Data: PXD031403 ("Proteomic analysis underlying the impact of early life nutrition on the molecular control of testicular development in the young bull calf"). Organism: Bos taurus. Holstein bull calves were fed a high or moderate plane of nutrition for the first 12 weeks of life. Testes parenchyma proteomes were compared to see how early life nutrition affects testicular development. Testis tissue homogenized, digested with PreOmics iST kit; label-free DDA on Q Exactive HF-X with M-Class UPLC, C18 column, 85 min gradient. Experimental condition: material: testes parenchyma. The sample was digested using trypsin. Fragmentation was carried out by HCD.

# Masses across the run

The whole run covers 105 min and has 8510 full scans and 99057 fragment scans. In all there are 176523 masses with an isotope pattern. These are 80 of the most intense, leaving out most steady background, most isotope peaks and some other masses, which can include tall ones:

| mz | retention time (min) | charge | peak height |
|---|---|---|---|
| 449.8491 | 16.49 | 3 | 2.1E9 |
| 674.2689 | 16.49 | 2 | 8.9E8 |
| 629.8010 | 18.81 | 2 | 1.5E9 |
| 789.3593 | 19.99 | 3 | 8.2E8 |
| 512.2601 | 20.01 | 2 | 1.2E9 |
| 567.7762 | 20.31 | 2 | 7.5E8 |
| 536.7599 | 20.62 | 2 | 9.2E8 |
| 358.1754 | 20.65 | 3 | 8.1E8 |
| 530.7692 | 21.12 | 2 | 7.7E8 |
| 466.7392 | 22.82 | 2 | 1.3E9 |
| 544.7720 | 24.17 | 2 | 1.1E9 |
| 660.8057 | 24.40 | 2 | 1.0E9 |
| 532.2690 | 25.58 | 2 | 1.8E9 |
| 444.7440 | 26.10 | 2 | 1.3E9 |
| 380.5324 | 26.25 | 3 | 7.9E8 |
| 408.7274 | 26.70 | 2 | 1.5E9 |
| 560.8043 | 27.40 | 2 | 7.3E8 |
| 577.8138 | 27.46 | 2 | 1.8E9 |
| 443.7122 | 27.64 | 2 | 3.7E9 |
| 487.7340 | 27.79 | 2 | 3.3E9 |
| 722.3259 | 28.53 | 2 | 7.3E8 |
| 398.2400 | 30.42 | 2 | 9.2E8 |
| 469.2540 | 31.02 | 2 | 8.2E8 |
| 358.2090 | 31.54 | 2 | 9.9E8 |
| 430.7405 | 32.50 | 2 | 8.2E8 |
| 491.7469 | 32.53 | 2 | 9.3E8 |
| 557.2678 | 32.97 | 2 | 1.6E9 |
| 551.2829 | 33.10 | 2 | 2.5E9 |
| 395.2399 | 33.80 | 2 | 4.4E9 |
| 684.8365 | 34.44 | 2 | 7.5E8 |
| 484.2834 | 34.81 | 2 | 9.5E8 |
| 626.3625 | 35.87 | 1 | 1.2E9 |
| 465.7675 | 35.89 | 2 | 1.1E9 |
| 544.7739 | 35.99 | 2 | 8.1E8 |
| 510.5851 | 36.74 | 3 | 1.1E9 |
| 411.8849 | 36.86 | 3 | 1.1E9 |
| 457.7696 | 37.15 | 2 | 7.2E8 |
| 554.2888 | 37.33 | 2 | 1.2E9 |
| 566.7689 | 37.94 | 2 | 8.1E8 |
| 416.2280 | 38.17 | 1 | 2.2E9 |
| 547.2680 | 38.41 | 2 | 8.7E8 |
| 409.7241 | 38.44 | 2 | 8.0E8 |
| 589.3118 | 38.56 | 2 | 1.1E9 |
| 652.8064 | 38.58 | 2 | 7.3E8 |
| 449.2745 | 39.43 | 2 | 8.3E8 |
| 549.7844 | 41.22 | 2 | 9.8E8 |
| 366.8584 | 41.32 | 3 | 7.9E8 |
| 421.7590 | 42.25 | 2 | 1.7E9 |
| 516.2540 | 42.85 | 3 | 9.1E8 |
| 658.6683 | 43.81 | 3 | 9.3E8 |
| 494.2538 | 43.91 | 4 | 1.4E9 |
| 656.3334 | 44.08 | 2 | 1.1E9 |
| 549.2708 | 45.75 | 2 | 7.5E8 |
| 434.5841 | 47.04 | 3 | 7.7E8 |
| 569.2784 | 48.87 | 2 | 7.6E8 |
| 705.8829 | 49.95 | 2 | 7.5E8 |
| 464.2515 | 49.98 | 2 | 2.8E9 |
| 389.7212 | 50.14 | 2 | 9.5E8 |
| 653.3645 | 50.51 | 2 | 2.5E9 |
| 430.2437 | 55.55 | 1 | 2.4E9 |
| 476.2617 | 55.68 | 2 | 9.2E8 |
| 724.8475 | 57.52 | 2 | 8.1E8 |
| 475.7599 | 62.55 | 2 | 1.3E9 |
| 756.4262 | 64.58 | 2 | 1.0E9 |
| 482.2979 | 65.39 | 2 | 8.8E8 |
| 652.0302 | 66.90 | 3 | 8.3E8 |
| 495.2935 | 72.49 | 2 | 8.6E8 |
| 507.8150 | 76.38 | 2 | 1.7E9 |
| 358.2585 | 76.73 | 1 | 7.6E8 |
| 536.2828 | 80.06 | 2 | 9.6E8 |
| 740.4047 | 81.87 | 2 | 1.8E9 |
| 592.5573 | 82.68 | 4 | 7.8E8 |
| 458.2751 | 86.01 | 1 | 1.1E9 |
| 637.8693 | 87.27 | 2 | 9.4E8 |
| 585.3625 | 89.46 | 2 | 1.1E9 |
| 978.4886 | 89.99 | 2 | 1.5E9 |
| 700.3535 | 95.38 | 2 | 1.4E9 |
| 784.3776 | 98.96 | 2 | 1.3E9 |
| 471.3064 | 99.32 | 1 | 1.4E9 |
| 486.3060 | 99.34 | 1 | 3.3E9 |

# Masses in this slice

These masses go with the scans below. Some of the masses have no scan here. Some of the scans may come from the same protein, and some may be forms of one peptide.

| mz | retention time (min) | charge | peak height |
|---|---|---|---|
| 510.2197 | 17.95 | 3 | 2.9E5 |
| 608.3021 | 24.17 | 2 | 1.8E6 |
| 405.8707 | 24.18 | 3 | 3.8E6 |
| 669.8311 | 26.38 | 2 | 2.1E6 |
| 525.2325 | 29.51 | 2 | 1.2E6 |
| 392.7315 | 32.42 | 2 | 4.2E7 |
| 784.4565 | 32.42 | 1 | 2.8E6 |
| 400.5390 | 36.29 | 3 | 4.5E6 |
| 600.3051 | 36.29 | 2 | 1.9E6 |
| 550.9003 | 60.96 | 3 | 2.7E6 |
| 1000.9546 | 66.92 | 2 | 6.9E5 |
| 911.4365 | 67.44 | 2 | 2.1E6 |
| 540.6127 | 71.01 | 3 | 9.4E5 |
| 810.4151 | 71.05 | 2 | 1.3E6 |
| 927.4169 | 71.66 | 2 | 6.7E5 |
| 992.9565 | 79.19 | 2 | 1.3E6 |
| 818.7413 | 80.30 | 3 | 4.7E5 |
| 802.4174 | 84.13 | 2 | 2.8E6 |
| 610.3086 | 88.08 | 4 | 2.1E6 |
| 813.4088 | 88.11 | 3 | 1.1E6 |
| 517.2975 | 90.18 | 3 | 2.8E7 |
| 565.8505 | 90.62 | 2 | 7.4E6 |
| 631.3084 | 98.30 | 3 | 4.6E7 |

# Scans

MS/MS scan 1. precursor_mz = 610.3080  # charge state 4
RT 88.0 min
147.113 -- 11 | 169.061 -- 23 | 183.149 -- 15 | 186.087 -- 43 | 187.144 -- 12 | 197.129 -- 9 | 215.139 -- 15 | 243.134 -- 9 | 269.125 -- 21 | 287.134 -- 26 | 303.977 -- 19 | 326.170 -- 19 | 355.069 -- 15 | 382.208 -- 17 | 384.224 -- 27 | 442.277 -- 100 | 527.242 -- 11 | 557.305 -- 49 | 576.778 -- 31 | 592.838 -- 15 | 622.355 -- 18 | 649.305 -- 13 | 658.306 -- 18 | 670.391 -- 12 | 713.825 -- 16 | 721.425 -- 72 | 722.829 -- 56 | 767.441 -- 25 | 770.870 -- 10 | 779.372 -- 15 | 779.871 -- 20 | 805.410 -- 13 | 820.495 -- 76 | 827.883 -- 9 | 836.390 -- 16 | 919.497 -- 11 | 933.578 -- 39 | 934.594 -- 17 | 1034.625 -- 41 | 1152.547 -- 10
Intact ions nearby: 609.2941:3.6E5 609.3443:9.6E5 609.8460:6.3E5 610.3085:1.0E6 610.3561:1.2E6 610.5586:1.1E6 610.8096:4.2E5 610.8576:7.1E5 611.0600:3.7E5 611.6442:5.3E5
Peak annotations: {"442.28": "y4", "722.83": "b12(2+)", "557.31": "y5", "576.78": "b10(2+)", "384.22": "y7(2+)", "767.44": "y7", "169.06": "b2-H2O", "779.87": "b13(2+)+i", "326.17": "int PLD", "658.31": "b11(2+)", "836.39": "b14(2+)", "713.83": "b12-H2O(2+)", "215.14": "int EL-CO", "779.37": "b13(2+)", "649.31": "b11-H2O(2+)", "670.39": "y6", "527.24": "b9(2+)", "1152.55": "b10", "827.88": "b14-NH3(2+)", "243.13": "int EL"}
Rank 1: EGALHREEMVYELNPLDPLGR [good]
Protein: Complement C4 (C4, P01030)
Likely co-fragmented peptide: GQTLVVQFTVK, 2+, precursor 610.36. Ions: y1 147.11, b2 186.09, b3 287.13, y5 622.36, y6 721.43, y7 820.50, y8 933.58, y9 1034.63

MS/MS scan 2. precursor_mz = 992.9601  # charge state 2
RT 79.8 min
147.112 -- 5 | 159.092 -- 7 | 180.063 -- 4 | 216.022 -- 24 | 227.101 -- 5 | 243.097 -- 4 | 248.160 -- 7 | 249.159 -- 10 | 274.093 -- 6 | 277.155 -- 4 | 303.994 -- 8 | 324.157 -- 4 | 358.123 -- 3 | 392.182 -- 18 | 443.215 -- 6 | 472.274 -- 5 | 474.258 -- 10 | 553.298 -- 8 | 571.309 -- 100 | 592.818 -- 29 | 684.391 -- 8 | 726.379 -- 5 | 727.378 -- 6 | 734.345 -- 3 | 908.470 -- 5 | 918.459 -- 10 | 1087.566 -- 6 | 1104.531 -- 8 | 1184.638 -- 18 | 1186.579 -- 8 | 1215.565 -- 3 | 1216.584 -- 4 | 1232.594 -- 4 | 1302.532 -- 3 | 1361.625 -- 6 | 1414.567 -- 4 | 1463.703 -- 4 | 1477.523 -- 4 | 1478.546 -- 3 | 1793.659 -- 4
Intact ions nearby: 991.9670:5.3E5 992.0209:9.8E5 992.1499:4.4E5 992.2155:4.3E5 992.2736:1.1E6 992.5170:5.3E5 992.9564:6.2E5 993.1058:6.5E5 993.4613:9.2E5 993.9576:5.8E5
Peak annotations: {"571.31": "y5", "392.18": "b3", "474.26": "y4", "918.46": "y8", "249.16": "a2", "684.39": "y6", "1104.53": "y9", "553.30": "y5-H2O", "159.09": "W immonium", "248.16": "y2", "1361.63": "y11", "147.11": "y1", "227.10": "int PE", "277.16": "b2", "1232.59": "y10", "324.16": "int PPE", "1215.57": "y10-NH3"}
Rank 1: YLDMTEQWSM[+15.9949]LPPETK [firm]
Protein: a variant or close relative of Complement C4 (C4, P01030)

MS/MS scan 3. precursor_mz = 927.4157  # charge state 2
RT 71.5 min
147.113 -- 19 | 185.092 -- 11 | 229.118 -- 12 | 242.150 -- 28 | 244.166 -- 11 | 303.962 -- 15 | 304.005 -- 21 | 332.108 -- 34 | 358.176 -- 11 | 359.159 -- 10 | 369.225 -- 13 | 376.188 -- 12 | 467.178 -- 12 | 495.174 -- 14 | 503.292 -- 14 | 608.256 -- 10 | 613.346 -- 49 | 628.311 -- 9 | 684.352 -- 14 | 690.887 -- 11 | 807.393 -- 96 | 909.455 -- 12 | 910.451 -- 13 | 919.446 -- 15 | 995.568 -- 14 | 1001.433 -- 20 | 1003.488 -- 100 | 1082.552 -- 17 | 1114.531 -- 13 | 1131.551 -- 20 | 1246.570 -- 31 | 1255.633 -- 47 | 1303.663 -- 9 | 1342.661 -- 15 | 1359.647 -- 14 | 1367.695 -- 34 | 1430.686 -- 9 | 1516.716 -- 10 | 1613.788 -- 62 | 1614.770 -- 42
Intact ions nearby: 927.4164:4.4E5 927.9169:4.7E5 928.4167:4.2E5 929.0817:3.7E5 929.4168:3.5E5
Peak annotations: {"1003.49": "y8", "332.11": "b3", "1246.57": "y10", "1131.55": "y9", "495.17": "b4", "1359.65": "y11", "1114.53": "y9-NH3", "467.18": "a4", "608.26": "b5"}
Rank 1: TDDYLDQPC[+57.0215]LETIN[+0.9840]R [speculative]
Protein: Rab GDP dissociation inhibitor alpha (GDI1, P21856), if the peptide is right

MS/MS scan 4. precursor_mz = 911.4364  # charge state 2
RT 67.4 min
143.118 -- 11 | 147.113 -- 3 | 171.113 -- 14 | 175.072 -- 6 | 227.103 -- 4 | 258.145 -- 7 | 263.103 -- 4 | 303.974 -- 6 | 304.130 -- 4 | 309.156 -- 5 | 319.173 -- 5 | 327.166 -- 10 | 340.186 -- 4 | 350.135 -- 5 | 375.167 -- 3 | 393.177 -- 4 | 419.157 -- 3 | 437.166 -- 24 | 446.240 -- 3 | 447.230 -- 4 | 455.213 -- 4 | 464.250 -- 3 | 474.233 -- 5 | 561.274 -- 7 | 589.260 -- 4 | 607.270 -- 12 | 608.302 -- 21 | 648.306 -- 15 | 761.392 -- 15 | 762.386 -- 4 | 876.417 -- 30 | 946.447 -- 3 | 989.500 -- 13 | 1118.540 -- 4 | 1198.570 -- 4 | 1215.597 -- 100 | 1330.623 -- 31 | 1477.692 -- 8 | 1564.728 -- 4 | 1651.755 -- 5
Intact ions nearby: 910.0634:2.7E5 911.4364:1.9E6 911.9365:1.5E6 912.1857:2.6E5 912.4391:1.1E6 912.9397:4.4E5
Peak annotations: {"1215.60": "y11", "1330.62": "y12", "876.42": "y8", "437.17": "int SSFD", "608.30": "y11(2+)", "761.39": "y7", "648.31": "y6", "171.11": "b2", "989.50": "y9", "607.27": "b6", "143.12": "a2", "327.17": "b4-H2O", "1477.69": "y13", "561.27": "y5", "258.15": "b3", "175.07": "int SS", "319.17": "y3", "1651.76": "y15", "350.14": "int SFD", "474.23": "b5-H2O", "227.10": "int PE", "1118.54": "y10", "263.10": "int FD", "1198.57": "y11-NH3", "1564.73": "y14", "340.19": "int PEI", "589.26": "b6-H2O", "447.23": "y4", "455.21": "int DPEI", "946.45": "b9"}
Rank 1: AVSSFDPEIDLSNQSGR [firm]
Protein: protein-tyrosine-phosphatase (PTPRM, E1BPU9)

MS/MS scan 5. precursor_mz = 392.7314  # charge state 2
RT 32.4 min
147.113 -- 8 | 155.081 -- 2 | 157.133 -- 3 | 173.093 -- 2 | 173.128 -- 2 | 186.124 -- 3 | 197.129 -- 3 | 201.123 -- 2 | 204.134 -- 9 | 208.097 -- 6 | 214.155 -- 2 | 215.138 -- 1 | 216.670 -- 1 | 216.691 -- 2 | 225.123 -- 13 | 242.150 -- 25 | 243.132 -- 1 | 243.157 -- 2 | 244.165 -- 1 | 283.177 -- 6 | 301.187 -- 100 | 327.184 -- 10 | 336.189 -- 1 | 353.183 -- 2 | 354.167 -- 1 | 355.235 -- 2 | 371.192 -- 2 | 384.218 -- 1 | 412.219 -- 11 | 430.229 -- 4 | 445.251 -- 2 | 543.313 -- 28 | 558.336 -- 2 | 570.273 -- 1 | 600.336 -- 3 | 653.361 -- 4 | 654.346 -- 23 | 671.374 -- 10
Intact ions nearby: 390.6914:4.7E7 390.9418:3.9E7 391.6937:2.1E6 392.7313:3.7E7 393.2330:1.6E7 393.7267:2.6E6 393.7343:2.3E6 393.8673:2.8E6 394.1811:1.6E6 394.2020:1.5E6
Peak annotations: {"301.19": "y3", "543.31": "y5", "242.15": "b2", "654.35": "y6-NH3", "225.12": "b2-NH3", "412.22": "y4-H2O", "327.18": "y6-H2O(2+)", "671.37": "y6", "204.13": "y2", "147.11": "y1", "283.18": "y3-H2O", "430.23": "y4", "653.36": "y6-H2O", "186.12": "y2-H2O", "214.16": "a2", "355.24": "b3", "371.19": "int QLE", "353.18": "int QLE-H2O", "155.08": "int PG", "336.19": "y6(2+)", "243.13": "int LE", "384.22": "prec-NH3(2+)", "215.14": "int LE-CO"}
Rank 1: LQLEPGK [firm]
Protein: Complement C4 (C4, P01030)

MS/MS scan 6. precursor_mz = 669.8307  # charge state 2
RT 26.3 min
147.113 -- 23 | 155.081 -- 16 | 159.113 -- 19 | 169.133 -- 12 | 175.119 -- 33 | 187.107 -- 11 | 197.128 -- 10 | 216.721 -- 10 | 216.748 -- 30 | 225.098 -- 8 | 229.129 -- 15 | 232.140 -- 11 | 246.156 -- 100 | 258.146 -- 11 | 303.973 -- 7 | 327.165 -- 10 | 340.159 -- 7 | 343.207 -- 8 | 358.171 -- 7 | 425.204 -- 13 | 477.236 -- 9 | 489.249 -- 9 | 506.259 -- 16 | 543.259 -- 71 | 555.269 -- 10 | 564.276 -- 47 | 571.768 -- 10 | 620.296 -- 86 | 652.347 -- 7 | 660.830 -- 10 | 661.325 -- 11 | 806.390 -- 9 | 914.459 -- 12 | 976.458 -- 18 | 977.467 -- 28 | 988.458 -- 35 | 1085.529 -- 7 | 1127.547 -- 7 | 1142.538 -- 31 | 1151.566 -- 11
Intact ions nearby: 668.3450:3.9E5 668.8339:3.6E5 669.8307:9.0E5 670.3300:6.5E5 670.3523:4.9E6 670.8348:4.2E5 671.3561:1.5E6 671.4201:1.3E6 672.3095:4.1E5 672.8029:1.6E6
Peak annotations: {"620.30": "y12(2+)", "543.26": "y10(2+)", "988.46": "y9", "1142.54": "y11", "147.11": "y1", "425.20": "int PPET", "169.13": "a2", "258.15": "y2-H2O", "571.77": "y11(2+)", "197.13": "b2", "660.83": "prec-H2O(2+)"}
Rank 1: VPGPPETAEQGEK [firm]
Protein: Pseudouridylate synthase 7 homolog (PUS7, Q08DI8)

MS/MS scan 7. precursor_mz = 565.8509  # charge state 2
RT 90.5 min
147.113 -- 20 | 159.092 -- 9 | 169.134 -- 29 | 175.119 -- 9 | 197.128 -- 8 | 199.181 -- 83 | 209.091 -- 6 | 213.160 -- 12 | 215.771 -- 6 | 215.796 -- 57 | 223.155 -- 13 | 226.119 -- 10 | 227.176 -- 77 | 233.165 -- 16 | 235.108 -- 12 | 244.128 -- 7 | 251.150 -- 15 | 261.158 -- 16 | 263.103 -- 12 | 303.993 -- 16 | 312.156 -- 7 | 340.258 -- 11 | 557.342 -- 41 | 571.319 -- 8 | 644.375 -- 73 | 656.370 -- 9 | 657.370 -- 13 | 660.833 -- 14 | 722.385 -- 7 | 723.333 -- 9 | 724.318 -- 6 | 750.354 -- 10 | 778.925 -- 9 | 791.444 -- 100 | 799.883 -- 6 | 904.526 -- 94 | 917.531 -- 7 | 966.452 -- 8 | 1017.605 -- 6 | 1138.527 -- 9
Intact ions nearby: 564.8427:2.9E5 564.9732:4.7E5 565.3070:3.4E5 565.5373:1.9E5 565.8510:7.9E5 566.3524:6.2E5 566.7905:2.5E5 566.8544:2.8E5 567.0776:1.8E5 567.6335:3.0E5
Peak annotations: {"791.44": "y7", "904.53": "y8", "199.18": "a2", "227.18": "b2", "644.38": "y6", "557.34": "y5", "261.16": "int LF", "233.17": "int LF-CO", "235.11": "int FS", "340.26": "b3", "175.12": "y1", "1017.61": "y9"}
Rank 1: LLLFSPSVVR [good]
Protein: Complement C4 (C4, P01030)

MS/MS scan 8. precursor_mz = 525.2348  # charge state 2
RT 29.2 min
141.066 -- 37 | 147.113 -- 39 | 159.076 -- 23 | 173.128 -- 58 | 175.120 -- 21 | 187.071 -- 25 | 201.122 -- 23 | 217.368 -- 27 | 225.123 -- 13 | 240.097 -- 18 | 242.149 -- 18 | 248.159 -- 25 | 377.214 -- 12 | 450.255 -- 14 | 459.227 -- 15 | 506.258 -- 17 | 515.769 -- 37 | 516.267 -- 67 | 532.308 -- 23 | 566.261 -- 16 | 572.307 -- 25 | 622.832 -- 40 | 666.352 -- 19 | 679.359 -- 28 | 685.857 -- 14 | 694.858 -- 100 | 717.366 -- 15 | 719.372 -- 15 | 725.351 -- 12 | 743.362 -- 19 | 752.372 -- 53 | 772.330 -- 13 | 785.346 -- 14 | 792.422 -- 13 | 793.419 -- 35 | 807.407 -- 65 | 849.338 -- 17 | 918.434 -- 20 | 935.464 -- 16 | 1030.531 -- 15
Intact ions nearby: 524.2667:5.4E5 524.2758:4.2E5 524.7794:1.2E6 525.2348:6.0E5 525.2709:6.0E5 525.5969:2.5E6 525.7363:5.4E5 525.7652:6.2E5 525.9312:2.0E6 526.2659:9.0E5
Peak annotations: {"173.13": "a2", "147.11": "y1", "201.12": "b2", "849.34": "y6", "785.35": "y6-CH4SO"}
Rank 1: SLYYDM[+15.9949]NK [good]
Protein: protein-tyrosine-phosphatase (PTPRM, E1BPU9)

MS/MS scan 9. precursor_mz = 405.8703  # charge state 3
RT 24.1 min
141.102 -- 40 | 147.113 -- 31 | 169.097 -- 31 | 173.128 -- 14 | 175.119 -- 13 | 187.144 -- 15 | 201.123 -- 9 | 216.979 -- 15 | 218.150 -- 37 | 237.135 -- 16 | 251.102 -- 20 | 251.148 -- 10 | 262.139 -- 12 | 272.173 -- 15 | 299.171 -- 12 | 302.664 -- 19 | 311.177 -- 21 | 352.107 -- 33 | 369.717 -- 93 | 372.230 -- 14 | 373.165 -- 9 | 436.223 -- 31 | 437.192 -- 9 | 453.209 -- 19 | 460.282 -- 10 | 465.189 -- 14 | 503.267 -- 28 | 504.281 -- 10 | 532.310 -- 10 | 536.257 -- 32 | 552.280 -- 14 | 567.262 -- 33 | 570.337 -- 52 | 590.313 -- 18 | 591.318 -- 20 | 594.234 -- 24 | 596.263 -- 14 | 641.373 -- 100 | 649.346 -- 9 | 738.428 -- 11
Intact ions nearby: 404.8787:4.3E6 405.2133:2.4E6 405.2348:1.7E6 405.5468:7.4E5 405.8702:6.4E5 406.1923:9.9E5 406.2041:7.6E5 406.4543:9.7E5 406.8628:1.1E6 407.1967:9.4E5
Peak annotations: {"218.15": "y2", "567.26": "y5", "536.26": "b5", "147.11": "y1", "436.22": "y4", "503.27": "y5-CH4SO", "649.35": "b6", "201.12": "y2-NH3"}
Rank 1: VAHNNLMAM[+15.9949]AK [good]; or VAHNNLM[+15.9949]AMAK [speculative]
Protein: Complement C4 (C4, P01030)

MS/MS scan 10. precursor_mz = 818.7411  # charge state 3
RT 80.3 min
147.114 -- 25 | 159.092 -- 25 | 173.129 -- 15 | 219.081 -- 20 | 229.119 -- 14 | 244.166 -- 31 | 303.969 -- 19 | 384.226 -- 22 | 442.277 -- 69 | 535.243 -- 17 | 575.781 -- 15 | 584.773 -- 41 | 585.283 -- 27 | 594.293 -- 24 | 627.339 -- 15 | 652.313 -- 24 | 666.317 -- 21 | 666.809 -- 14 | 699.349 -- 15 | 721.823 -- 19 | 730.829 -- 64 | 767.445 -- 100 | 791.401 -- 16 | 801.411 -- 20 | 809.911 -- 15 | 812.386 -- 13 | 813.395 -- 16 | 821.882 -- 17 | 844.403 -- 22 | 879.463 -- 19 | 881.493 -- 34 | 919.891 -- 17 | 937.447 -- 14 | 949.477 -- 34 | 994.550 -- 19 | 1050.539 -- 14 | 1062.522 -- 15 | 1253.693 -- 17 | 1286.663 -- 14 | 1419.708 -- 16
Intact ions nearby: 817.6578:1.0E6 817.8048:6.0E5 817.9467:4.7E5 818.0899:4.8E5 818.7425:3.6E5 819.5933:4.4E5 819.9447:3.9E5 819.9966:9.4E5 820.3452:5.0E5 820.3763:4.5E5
Against scan 1, this peptide measures about 16.00 Da heavier. Shared peaks include that scan's y4, y7 and y7(2+). Moved by the same mass, divided by the ion's charge: scan 1's b9(2+) to 535.24, b10(2+) to 584.77, b11(2+) to 666.32, b12(2+) to 730.83, b14(2+) to 844.40.
Peak annotations: {"767.45": "y7", "442.28": "y4", "730.83": "b12(2+)", "584.77": "b10(2+)", "881.49": "y8", "949.48": "b16(2+)", "844.40": "b14(2+)", "384.23": "y7(2+)", "666.32": "b11(2+)", "994.55": "y9", "721.82": "b12-H2O(2+)", "535.24": "b9(2+)", "229.12": "int LD", "1286.66": "y11"}
Rank 1: EGALHREEM[+15.9949]VYELNPLDPLGR [good]
Protein: Complement C4 (C4, P01030)

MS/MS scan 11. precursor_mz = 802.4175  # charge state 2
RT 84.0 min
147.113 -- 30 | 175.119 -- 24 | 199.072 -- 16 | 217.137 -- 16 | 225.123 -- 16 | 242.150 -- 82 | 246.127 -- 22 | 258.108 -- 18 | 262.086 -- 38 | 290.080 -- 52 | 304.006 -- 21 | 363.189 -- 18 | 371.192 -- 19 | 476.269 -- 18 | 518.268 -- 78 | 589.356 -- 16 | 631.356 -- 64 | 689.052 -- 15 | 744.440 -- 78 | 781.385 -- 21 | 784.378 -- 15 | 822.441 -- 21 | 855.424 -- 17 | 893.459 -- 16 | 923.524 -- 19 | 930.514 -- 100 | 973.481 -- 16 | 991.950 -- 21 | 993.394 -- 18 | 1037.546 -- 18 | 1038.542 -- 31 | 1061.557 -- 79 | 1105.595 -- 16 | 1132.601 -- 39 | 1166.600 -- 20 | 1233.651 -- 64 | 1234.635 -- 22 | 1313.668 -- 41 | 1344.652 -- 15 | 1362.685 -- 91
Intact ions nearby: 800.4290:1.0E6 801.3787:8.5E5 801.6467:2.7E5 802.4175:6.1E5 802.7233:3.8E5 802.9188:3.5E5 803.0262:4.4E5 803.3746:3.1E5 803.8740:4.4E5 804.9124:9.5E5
Peak annotations: {"930.51": "y7", "1362.69": "y11", "242.15": "b2", "1061.56": "y8", "518.27": "y4", "744.44": "y6", "631.36": "y5", "1233.65": "y10", "1132.60": "y9", "175.12": "y1", "371.19": "b3", "258.11": "int QE", "973.48": "b8", "225.12": "b2-NH3"}
Rank 1: LQETAMWLLSQQR [firm]
Protein: a variant or close relative of Complement C4 (C4, P01030)
Likely co-fragmented peptide: C[+57.0215]EFQDAYVLLSEK, 2+, precursor 801.38. Ions: y1 147.11, b2 290.08, y3 363.19, y4 476.27, y5 589.36, y9 1037.55

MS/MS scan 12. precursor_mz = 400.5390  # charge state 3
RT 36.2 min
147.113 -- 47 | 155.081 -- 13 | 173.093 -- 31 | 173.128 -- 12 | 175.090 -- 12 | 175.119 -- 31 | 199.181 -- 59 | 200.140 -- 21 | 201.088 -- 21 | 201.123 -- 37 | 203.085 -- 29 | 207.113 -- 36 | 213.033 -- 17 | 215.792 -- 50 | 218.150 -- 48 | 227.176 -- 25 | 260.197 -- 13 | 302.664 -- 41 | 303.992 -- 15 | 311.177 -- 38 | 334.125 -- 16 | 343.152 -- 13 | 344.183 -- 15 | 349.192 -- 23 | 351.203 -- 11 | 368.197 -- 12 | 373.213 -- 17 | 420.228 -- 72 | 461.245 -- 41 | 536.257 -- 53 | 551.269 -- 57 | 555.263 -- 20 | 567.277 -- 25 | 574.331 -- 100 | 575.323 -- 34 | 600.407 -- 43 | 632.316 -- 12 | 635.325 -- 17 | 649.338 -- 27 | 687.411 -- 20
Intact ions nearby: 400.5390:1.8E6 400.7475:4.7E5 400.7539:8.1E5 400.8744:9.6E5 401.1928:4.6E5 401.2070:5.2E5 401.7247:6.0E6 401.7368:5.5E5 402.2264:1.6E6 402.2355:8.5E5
Relative to scan 9, the neutral mass is about 15.99 Da lighter. Shared peaks include that scan's b5, b6, y1 and y2. Shifted by that mass: that scan's y4 to 420.23, y5 to 551.27.
Peak annotations: {"420.23": "y4", "551.27": "y5", "536.26": "b5", "218.15": "y2", "147.11": "y1", "201.12": "y2-NH3", "649.34": "b6", "349.19": "y3", "200.14": "y2-H2O", "334.13": "int MAM", "632.32": "b6-NH3"}
Rank 1: VAHNNLMAMAK [firm]
Protein: Complement C4 (C4, P01030)

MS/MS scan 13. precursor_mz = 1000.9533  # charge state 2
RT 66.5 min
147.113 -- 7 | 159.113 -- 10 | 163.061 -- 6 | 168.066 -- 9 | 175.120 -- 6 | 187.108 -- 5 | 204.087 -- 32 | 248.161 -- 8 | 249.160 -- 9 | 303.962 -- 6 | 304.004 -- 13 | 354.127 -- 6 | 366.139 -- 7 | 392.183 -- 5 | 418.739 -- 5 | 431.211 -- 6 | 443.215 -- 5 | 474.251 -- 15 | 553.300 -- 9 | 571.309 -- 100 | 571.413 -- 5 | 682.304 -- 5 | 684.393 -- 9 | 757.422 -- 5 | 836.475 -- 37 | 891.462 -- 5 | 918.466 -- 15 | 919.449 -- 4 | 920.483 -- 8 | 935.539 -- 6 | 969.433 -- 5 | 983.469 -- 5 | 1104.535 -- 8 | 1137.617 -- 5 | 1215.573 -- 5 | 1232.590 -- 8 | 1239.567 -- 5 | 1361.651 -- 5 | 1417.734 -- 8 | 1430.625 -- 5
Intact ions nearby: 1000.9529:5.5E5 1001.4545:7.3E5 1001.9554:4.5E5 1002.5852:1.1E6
Compared with scan 2, this peptide measures about 15.99 Da heavier. Shared peaks include scan 2's y2, y4, y5, y6, y8, y9, y10 and y11.
Peak annotations: {"571.31": "y5", "474.25": "y4", "918.47": "y8", "249.16": "a2", "553.30": "y5-H2O", "684.39": "y6", "1104.54": "y9", "248.16": "y2", "1232.59": "y10", "147.11": "y1", "1215.57": "y10-NH3", "1361.65": "y11", "392.18": "b3"}
Rank 1: YLDM[+15.9949]TEQWSM[+15.9949]LPPETK [firm]
Protein: a variant or close relative of Complement C4 (C4, P01030)

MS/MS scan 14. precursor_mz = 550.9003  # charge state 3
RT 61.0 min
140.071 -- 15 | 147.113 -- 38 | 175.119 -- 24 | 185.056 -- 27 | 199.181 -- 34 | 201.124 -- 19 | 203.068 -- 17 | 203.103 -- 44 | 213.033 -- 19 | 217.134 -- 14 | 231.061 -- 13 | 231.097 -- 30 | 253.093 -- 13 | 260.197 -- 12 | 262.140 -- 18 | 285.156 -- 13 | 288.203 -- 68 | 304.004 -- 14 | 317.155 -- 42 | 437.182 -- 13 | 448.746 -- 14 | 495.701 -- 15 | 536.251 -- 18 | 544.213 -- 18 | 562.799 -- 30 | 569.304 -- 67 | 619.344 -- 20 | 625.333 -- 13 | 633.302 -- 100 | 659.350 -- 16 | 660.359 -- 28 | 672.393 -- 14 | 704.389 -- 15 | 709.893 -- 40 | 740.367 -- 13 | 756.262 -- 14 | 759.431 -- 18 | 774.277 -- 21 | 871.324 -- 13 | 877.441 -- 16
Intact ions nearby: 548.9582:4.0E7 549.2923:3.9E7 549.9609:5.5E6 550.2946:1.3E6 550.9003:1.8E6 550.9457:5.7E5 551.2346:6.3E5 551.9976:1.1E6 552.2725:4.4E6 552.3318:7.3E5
Peak annotations: {"633.30": "y5", "569.30": "y5-CH4SO", "317.16": "y5(2+)", "175.12": "y1", "774.28": "b7", "536.25": "y4", "203.07": "a2", "756.26": "b7-H2O", "437.18": "y3", "871.32": "b8", "231.06": "b2", "285.16": "y5-CH4SO(2+)"}
Rank 1: DDGSFHDPFPVM[+15.9949]DR [firm]
Protein: a variant or close relative of Complement C4 (C4, P01030)

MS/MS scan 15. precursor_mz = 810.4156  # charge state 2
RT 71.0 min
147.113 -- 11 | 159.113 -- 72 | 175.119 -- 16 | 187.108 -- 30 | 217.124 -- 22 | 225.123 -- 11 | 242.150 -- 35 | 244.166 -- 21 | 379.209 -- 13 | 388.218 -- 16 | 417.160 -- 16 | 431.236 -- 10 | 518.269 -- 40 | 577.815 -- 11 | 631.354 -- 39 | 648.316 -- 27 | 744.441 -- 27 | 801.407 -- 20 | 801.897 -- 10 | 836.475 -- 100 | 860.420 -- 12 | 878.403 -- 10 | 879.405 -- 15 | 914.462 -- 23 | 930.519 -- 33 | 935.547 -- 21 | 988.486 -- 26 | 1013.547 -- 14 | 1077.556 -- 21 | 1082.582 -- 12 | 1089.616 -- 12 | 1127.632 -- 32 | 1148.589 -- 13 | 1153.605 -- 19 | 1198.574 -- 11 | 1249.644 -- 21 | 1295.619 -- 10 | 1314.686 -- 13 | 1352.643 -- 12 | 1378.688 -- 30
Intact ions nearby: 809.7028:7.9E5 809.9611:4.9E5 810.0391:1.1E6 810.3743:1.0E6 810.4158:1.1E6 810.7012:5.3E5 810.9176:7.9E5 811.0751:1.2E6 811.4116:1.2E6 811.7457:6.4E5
Compared with scan 11, the neutral mass is about 16.00 Da heavier. The peaks in common include scan 11's b2, y1, y4, y5, y6 and y7. Moved by the same mass: that scan's y8 to 1077.56, y9 to 1148.59, y10 to 1249.64, y11 to 1378.69.
Peak annotations: {"518.27": "y4", "631.35": "y5", "242.15": "b2", "930.52": "y7", "1378.69": "y11", "744.44": "y6", "1077.56": "y8", "1249.64": "y10", "801.41": "prec-H2O(2+)", "175.12": "y1", "1314.69": "y11-CH4SO", "1148.59": "y9", "225.12": "b2-NH3", "431.24": "y3", "801.90": "prec-NH3(2+)"}
Rank 1: LQETAM[+15.9949]WLLSQQR [firm]
Protein: a variant or close relative of Complement C4 (C4, P01030)

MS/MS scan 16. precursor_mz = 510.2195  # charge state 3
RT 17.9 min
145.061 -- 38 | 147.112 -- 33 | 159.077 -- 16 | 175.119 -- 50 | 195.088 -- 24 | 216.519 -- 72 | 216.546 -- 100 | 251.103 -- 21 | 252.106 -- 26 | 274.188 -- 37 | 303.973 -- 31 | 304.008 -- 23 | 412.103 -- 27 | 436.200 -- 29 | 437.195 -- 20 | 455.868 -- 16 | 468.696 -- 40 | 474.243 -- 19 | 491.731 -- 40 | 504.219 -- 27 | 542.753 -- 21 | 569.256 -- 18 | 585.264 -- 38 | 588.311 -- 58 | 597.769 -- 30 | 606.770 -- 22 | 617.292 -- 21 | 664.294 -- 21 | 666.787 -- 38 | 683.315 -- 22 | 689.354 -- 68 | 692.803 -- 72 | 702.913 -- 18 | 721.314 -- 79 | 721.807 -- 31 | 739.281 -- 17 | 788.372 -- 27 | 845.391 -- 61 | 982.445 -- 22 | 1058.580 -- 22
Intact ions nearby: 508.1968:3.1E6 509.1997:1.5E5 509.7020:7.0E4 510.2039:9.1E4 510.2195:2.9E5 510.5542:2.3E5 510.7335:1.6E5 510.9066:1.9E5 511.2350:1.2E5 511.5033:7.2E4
Peak annotations: {"721.31": "y13(2+)", "692.80": "y12(2+)", "845.39": "y7", "175.12": "y1", "491.73": "y8(2+)", "145.06": "b2", "274.19": "y2", "597.77": "y10-H2O(2+)", "788.37": "y6", "504.22": "prec-H2O(3+)", "606.77": "y10(2+)", "982.45": "y8", "664.29": "y11(2+)"}
Rank 1: SGGDETHGPC[+57.0215]QEVR [firm]
Protein: PAS domain-containing serine/threonine-protein kinase (PASK, E1BJM5)

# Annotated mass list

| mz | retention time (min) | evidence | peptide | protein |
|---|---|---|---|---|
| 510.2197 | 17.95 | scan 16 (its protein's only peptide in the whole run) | SGGDETHGPC[+57.0215]QEVR | PASK (rests on one peptide) |
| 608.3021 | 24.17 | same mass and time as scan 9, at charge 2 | VAHNNLMAM[+15.9949]AK (site uncertain) | C4 |
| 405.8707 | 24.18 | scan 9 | VAHNNLMAM[+15.9949]AK (site uncertain) | C4 |
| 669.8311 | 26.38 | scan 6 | VPGPPETAEQGEK | PUS7 |
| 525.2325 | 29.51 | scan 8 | SLYYDM[+15.9949]NK | PTPRM |
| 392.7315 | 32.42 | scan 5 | LQLEPGK | C4 |
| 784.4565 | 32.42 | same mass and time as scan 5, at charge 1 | LQLEPGK | C4 |
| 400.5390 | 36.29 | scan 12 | VAHNNLMAMAK | C4 |
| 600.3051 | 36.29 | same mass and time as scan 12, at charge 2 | VAHNNLMAMAK | C4 |
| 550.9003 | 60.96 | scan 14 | DDGSFHDPFPVM[+15.9949]DR | a variant or close relative of C4 |
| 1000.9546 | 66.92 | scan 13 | YLDM[+15.9949]TEQWSM[+15.9949]LPPETK | a variant or close relative of C4 |
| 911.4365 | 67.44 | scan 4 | AVSSFDPEIDLSNQSGR | PTPRM |
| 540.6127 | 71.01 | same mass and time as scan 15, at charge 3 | LQETAM[+15.9949]WLLSQQR | a variant or close relative of C4 |
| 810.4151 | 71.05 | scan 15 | LQETAM[+15.9949]WLLSQQR | a variant or close relative of C4 |
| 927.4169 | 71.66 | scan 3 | TDDYLDQPC[+57.0215]LETIN[+0.9840]R (only a guess) | GDI1, if the peptide is right |
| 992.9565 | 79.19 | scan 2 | YLDMTEQWSM[+15.9949]LPPETK | a variant or close relative of C4 |
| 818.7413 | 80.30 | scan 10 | EGALHREEM[+15.9949]VYELNPLDPLGR | C4 |
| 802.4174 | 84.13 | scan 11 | LQETAMWLLSQQR | a variant or close relative of C4 |
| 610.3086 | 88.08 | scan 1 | EGALHREEMVYELNPLDPLGR | C4 |
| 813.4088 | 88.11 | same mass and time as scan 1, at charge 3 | EGALHREEMVYELNPLDPLGR | C4 |
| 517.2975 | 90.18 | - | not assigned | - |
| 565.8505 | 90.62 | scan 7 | LLLFSPSVVR | C4 |
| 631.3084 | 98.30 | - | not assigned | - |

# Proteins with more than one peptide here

- Scans 1, 2, 5, 7, 9, 10, 11, 12, 13, 14 and 15: 7 peptides of Complement C4 (C4, P01030) or of its close relatives.
- Scans 4 and 8: 2 peptides of protein-tyrosine-phosphatase (PTPRM, E1BPU9). These scans cover residues 522-538 and 1185-1192 of its 1468 residues.